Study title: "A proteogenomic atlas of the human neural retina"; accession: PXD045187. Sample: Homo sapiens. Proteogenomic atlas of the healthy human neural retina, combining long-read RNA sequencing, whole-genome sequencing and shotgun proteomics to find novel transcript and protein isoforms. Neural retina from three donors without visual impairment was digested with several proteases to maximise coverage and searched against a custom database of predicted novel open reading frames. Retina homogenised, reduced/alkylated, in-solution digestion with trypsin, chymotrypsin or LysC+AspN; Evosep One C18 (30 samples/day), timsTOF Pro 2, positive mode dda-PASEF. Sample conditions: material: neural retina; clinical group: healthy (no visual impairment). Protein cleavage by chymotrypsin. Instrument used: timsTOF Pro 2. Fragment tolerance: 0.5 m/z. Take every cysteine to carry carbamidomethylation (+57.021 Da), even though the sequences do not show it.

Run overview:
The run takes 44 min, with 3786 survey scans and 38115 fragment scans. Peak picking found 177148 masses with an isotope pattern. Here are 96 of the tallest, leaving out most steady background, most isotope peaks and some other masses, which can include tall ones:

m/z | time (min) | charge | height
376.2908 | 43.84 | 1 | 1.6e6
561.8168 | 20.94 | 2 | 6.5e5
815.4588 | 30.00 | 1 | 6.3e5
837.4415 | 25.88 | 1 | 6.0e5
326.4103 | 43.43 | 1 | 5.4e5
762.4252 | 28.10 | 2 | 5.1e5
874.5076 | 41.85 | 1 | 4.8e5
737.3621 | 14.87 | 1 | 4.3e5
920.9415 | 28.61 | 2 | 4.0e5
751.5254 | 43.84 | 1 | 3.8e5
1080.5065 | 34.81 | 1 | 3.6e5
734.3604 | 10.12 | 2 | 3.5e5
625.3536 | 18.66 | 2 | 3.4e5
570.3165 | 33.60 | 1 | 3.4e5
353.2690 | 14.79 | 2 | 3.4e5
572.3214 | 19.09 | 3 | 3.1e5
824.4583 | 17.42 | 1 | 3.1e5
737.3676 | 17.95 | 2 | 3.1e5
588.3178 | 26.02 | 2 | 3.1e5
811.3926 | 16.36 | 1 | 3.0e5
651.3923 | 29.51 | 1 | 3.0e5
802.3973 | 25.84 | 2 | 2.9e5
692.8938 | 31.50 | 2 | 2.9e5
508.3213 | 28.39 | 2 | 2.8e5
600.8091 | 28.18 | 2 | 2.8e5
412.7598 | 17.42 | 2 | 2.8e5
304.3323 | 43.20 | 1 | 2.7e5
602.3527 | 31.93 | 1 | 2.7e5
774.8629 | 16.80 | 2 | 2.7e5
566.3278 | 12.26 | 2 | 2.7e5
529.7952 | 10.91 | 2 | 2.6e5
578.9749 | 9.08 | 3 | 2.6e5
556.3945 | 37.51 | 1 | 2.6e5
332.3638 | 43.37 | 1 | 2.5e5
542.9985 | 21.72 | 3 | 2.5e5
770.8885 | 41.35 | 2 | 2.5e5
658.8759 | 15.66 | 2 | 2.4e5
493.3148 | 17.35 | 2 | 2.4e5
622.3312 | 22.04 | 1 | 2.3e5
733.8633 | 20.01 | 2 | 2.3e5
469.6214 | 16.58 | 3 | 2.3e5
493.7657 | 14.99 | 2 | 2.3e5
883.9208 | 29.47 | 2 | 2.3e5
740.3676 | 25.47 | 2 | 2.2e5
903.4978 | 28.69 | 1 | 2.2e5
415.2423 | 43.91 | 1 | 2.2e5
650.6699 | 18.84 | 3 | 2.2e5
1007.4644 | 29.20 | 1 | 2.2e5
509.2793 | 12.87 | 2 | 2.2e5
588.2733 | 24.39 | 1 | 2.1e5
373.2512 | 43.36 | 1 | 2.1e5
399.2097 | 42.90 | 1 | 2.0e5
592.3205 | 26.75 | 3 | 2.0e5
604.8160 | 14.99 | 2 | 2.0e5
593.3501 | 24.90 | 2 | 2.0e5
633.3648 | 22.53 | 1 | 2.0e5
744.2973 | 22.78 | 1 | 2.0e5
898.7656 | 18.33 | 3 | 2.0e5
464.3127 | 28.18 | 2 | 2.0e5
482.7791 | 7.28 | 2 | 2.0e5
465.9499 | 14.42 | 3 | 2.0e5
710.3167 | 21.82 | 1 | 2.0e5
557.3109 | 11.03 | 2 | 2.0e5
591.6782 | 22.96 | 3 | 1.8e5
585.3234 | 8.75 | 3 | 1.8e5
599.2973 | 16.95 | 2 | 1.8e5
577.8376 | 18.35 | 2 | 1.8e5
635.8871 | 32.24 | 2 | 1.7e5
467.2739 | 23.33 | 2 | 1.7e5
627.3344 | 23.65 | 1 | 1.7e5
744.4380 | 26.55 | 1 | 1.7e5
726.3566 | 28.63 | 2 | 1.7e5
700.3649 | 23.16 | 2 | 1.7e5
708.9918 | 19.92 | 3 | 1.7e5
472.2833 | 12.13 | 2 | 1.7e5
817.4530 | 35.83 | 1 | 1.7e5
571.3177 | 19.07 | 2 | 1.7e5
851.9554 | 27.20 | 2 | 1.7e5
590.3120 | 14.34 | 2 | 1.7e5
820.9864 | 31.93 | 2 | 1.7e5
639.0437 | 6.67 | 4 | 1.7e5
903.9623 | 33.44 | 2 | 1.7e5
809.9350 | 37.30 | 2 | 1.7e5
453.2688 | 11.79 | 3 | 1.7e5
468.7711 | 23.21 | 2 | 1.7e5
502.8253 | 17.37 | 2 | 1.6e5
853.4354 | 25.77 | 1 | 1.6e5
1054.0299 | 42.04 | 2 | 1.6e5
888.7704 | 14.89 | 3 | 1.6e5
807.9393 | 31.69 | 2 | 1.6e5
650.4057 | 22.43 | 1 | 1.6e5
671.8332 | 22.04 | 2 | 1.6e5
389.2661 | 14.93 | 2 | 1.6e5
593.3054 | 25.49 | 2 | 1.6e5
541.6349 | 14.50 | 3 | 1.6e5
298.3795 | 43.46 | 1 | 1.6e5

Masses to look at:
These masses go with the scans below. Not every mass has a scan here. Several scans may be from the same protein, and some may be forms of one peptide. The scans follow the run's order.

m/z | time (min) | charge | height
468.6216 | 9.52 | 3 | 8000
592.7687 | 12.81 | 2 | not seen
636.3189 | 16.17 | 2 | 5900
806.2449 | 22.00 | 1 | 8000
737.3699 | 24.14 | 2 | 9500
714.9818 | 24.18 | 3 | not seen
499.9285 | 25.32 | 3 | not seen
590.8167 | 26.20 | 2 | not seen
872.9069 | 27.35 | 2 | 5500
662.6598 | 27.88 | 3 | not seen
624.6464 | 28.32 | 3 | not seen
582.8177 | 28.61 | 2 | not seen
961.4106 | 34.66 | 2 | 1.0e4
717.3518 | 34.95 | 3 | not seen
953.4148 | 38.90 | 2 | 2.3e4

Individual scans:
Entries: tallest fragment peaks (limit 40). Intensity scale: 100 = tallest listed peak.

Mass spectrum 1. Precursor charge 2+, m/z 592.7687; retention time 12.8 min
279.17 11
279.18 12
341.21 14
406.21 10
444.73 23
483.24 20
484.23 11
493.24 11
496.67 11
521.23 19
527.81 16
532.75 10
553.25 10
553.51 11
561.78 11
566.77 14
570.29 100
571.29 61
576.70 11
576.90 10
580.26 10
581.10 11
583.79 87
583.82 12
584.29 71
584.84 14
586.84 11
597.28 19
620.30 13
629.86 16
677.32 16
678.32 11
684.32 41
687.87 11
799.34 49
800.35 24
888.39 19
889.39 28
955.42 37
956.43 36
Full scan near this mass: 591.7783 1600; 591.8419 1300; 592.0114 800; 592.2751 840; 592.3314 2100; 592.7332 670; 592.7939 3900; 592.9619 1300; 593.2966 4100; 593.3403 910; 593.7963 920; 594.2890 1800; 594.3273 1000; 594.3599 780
Potential peptides:
* QTGVDNPGHPY 0.99
Source protein: Creatine kinase B-type (CKB, P12277)
Interpreted peaks: y2 = 279.18, b5-H2O = 483.24, y5 = 570.29, prec-H2O^2+ = 583.79, b6-H2O = 597.28, y6 = 684.32, y7 = 799.34, y7 isotope = 800.35, b9-H2O = 888.39, b9-NH3 = 889.39, y9 = 955.42

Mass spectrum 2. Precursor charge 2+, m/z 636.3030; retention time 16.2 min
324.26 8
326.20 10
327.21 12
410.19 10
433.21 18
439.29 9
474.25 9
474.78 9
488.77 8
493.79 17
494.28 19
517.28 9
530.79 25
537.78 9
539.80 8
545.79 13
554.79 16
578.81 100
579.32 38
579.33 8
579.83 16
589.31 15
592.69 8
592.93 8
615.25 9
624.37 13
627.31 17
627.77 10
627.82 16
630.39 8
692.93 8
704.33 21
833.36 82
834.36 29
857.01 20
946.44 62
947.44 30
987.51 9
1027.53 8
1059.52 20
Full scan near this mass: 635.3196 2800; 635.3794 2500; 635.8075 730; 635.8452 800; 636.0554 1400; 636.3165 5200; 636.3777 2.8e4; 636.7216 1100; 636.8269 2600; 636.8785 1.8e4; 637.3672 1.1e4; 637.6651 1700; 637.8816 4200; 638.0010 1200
Potential peptides:
* DPIIEDRHGGY 0.99
Source protein: Creatine kinase B-type (CKB, P12277)
Interpreted peaks: b3 = 326.20, y4 = 433.21, b4 = 439.29, b8^2+ = 488.77, b9^2+ = 517.28, b10^2+ = 545.79, y10^2+ = 578.81, y5 = 589.31, prec-H2O^2+ = 627.31, y6 = 704.33, y7 = 833.36, y7 isotope = 834.36, y8 = 946.44, y8 isotope = 947.44, y9 = 1059.52

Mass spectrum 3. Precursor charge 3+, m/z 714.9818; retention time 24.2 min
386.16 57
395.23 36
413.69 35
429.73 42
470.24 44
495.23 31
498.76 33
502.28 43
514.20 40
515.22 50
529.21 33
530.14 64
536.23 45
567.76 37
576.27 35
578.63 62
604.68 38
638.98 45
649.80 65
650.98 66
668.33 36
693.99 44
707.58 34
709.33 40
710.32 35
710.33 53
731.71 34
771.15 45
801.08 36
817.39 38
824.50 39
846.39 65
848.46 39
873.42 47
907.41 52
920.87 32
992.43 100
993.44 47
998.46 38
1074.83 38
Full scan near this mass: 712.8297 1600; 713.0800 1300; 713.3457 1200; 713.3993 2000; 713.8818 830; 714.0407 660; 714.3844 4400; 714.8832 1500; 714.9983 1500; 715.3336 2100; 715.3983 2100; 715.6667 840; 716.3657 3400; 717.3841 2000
Potential peptides:
* RFPAEDEFPDLSAHNNHM(+15.99) 0.75
Source protein: Creatine kinase B-type (CKB, P12277), if the peptide is right
Interpreted peaks: y10^2+ = 576.27, y11^2+ = 649.80, y5 = 668.33, prec-H2O^3+ = 709.33, b16^2+ or y16^2+ = 920.87, b8 = 992.43, b8 isotope = 993.44

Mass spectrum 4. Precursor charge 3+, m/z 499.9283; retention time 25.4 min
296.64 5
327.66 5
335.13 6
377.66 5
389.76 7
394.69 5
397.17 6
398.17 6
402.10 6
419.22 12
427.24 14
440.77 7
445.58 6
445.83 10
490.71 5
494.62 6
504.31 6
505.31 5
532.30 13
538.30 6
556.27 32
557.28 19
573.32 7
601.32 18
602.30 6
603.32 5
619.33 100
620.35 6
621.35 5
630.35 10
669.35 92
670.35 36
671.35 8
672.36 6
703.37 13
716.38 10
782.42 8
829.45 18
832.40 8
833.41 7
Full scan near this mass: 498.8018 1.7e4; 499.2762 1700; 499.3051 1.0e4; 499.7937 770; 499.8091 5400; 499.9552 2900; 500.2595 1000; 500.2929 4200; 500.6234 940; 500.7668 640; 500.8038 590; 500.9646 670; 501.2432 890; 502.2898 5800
Potential peptides:
* KDLFDPIIEDRH 0.99
Source protein: Creatine kinase B-type (CKB, P12277)
Interpreted peaks: y10^3+ = 419.22, y3 = 427.24, b4 = 504.31, y4-H2O = 538.30, y4 = 556.27, b5-H2O = 601.32, b5 = 619.33, b5 isotope = 620.35, y5 = 669.35, y5 isotope = 670.35, b6 = 716.38, y6 = 782.42, b7 = 829.45

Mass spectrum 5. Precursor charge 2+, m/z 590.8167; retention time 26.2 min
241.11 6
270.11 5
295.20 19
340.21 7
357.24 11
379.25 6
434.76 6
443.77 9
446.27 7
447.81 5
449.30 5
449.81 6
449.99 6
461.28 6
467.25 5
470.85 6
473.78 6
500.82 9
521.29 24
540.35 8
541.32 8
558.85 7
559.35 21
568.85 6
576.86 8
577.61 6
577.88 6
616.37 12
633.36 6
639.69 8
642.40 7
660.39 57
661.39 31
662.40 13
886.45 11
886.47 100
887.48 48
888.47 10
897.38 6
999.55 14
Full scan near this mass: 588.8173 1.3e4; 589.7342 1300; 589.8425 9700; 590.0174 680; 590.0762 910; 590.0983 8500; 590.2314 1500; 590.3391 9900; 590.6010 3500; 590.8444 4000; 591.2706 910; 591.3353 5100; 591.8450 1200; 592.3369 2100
Potential peptides:
* M(+15.99)AKVLTPELY 0.99
Source protein: Creatine kinase B-type (CKB, P12277)
Interpreted peaks: y2 = 295.20, b7^2+ = 379.25, b8^2+ = 443.77, b4 = 446.27, y4 = 521.29, b5 = 559.35, b6-H2O = 642.40, b6 = 660.39, b6 isotope = 661.39, b8 = 886.47, b8 isotope = 887.48, b9 = 999.55

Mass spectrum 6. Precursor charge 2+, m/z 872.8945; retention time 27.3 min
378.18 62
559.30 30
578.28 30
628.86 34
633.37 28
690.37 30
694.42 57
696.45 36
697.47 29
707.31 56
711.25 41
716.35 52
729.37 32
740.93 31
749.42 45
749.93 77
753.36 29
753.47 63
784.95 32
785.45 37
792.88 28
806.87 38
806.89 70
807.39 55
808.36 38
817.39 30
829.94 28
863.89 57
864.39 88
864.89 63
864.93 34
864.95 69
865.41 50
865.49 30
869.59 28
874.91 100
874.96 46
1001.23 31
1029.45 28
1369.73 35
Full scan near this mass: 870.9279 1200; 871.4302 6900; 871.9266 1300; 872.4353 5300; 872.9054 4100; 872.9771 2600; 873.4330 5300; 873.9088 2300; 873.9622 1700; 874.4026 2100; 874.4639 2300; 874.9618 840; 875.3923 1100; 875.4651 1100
Potential peptides: none found

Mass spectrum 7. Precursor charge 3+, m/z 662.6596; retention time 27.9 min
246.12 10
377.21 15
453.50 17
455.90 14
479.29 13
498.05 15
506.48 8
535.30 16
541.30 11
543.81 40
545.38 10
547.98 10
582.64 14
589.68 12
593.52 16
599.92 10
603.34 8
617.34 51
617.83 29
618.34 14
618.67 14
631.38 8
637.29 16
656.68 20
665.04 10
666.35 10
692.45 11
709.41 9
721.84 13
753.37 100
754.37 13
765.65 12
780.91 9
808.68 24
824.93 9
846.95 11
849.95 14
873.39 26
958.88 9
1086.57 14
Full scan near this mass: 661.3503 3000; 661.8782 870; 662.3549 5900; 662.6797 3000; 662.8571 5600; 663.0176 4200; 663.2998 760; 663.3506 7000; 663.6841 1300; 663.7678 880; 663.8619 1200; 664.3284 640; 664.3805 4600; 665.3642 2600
Potential peptides:
* KLRFPAEDEFPDLSAHN 0.99
Source protein: Creatine kinase B-type (CKB, P12277)
Interpreted peaks: y7^2+ = 377.21, b8^2+ = 479.29, y5 = 541.30, b9^2+ = 543.81, b4 = 545.38, b10^2+ = 617.34, y11^2+ = 637.29, y7 = 753.37, y7 isotope = 754.37, b15-H2O^2+ = 849.95, y15^2+ = 873.39, b9 = 1086.57

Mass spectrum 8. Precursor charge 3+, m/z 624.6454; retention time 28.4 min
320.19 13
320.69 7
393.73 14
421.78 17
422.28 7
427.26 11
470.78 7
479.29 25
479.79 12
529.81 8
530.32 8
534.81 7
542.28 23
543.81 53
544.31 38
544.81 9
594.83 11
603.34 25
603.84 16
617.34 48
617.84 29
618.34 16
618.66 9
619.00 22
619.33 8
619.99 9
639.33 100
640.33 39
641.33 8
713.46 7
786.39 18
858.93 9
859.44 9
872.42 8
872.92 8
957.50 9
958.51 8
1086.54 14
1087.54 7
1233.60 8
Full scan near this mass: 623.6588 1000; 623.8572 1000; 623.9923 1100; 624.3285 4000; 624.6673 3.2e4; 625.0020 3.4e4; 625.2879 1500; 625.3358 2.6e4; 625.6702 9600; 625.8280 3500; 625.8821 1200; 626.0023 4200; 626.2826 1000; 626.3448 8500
Against scan 7, the neutral mass is about 114.04 Da lighter. The peaks in common include scan 7's b8^2+, b9, b9^2+ and b10^2+. Moved by the same mass: that scan's y5 to 427.26 (y4 here), y7 to 639.33 (y6 here).
Potential peptides:
* KLRFPAEDEFPDLSAH 0.99
Source protein: Creatine kinase B-type (CKB, P12277)
Interpreted peaks: y6^2+ or b8^3+ = 320.19, y7^2+ = 393.73, b7^2+ = 421.78, y4 = 427.26, b8^2+ = 479.29, b9-H2O^2+ = 534.81, y5 = 542.28, b9^2+ = 543.81, b10^2+ = 617.34, y6 = 639.33, y6 isotope = 640.33, b6 = 713.46, y7 = 786.39, b15^2+ = 858.93, y15^2+ = 872.42, b8 = 957.50, b9 = 1086.54, b9 isotope = 1087.54, b10 = 1233.60

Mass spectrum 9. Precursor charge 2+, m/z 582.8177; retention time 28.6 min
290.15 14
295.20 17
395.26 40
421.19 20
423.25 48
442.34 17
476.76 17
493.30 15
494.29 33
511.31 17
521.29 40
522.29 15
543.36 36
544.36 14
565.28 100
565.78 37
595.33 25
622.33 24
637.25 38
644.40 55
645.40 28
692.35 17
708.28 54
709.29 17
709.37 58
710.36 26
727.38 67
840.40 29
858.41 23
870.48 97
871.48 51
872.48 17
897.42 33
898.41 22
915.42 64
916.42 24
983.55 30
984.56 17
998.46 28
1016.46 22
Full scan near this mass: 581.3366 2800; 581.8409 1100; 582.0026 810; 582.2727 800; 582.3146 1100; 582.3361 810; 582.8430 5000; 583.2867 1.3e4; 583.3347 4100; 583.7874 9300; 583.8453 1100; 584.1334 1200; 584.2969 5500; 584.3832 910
Relative to scan 5, this peptide measures about 16.00 Da lighter. The peaks in common include scan 5's y2 and y4. Shifted by that mass: that scan's b5 to 543.36, b6 to 644.40, b8 to 870.48, b9 to 983.55.
Potential peptides:
* MAKVLTPELY 0.90
Source protein: Creatine kinase B-type (CKB, P12277)
Interpreted peaks: y2 = 295.20, y4 = 521.29, y4 isotope = 522.29, b5 = 543.36, b5 isotope = 544.36, y5 = 622.33, b6 = 644.40, b6 isotope = 645.40, b8 = 870.48, b8 isotope = 871.48, b9 = 983.55, b9 isotope = 984.56

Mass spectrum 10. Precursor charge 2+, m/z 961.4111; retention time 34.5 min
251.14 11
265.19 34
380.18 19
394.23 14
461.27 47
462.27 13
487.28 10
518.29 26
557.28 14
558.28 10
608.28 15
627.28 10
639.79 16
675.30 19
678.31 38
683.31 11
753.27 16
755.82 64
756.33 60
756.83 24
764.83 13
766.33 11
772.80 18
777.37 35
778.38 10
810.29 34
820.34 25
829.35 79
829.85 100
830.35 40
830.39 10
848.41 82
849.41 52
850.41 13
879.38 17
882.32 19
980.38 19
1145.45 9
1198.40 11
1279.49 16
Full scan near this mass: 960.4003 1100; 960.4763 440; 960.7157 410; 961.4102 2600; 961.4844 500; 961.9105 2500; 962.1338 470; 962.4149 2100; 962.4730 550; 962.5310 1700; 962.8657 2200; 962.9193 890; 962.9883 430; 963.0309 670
Potential peptides:
* IM(+15.99)TVGCVAGDEESYEVF 0.99
Source protein: Creatine kinase B-type (CKB, P12277) (or a close relative)
Interpreted peaks: y2 = 265.19, y3 = 394.23, b4 = 461.27, b4 isotope = 462.27, b5 = 518.29, y4 = 557.28, y5-NH3 = 627.28, b6 = 678.31, b7 = 777.37, b7 isotope = 778.38, b8 = 848.41, b8 isotope = 849.41, y10 = 1145.45

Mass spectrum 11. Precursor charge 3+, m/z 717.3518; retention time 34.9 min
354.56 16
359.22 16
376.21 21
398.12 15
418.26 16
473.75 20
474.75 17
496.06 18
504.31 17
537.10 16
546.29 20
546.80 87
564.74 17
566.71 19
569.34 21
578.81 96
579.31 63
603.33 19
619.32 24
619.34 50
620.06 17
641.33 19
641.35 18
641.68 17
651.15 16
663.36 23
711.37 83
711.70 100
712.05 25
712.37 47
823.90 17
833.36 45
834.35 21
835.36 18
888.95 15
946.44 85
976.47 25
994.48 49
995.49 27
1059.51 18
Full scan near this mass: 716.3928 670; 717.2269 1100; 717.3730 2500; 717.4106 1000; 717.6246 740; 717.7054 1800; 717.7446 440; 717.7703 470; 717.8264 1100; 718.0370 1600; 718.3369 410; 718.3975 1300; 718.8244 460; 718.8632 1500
Relative to scan 2, the neutral mass is about 878.44 Da heavier. Recurring here: that scan's y7, y8, y9 and y10^2+.
Potential peptides:
* EVFKDLFDPIIEDRHGGY 0.90
Source protein: Creatine kinase B-type (CKB, P12277)
Interpreted peaks: b3 = 376.21, y8^2+ or y12^3+ = 473.75, b4 = 504.31, b9^2+ = 546.29, y10^2+ = 578.81, b5 = 619.34, y16^3+ = 641.33, prec-H2O^3+ = 711.70, y14^2+ = 823.90, y7 = 833.36, y7 isotope = 834.35, y8 = 946.44, b8 = 994.48, b8 isotope = 995.49, y9 = 1059.51

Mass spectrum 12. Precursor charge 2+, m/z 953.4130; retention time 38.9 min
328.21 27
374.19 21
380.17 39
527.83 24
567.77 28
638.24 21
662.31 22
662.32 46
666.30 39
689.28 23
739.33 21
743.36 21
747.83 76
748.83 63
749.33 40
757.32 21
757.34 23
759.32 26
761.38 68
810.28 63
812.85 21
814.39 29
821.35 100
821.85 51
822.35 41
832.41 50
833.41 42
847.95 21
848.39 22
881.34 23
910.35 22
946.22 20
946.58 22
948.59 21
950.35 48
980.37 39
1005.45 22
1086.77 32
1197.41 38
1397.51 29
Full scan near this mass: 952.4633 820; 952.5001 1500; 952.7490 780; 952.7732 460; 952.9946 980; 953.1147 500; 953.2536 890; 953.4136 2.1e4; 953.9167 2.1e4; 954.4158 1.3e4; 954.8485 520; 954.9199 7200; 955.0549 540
Relative to scan 10, this peptide measures about 16.00 Da lighter. Moved by the same mass: scan 10's b6 to 662.32, b7 to 761.38, b8 to 832.41.
Potential peptides:
* IMTVGCVAGDEESYEVF 0.60
Source protein: Creatine kinase B-type (CKB, P12277) (or a close relative), if the peptide is right
Interpreted peaks: b3-H2O = 328.21, b6 = 662.32, b7-H2O = 743.36, b7 = 761.38, b8-H2O = 814.39, b8 = 832.41

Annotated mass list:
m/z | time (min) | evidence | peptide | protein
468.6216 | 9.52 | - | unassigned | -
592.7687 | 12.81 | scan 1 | QTGVDNPGHPY | CKB
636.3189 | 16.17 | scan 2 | DPIIEDRHGGY | CKB
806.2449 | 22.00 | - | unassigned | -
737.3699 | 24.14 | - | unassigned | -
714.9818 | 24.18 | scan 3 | RFPAEDEFPDLSAHNNHM(+15.99) (uncertain) | CKB, if the peptide is right
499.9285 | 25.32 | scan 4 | KDLFDPIIEDRH | CKB
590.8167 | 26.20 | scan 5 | M(+15.99)AKVLTPELY | CKB
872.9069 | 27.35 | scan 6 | unassigned | -
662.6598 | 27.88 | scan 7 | KLRFPAEDEFPDLSAHN | CKB
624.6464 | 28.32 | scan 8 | KLRFPAEDEFPDLSAH | CKB
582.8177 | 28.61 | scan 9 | MAKVLTPELY | CKB
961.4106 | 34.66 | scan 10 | IM(+15.99)TVGCVAGDEESYEVF | CKB (or a close relative)
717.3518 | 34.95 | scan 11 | EVFKDLFDPIIEDRHGGY | CKB
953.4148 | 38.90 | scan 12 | IMTVGCVAGDEESYEVF (uncertain) | CKB (or a close relative), if the peptide is right

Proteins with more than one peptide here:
- Scans 1, 2, 4, 5, 7, 8, 9, 10 and 11: 8 peptides of Creatine kinase B-type (CKB, P12277). These scans cover residues 11-27, 30-39 and 58-100 of its 381 residues. 1 of the peptides could also come from a close relative. Scans 3 and 12 may belong here too.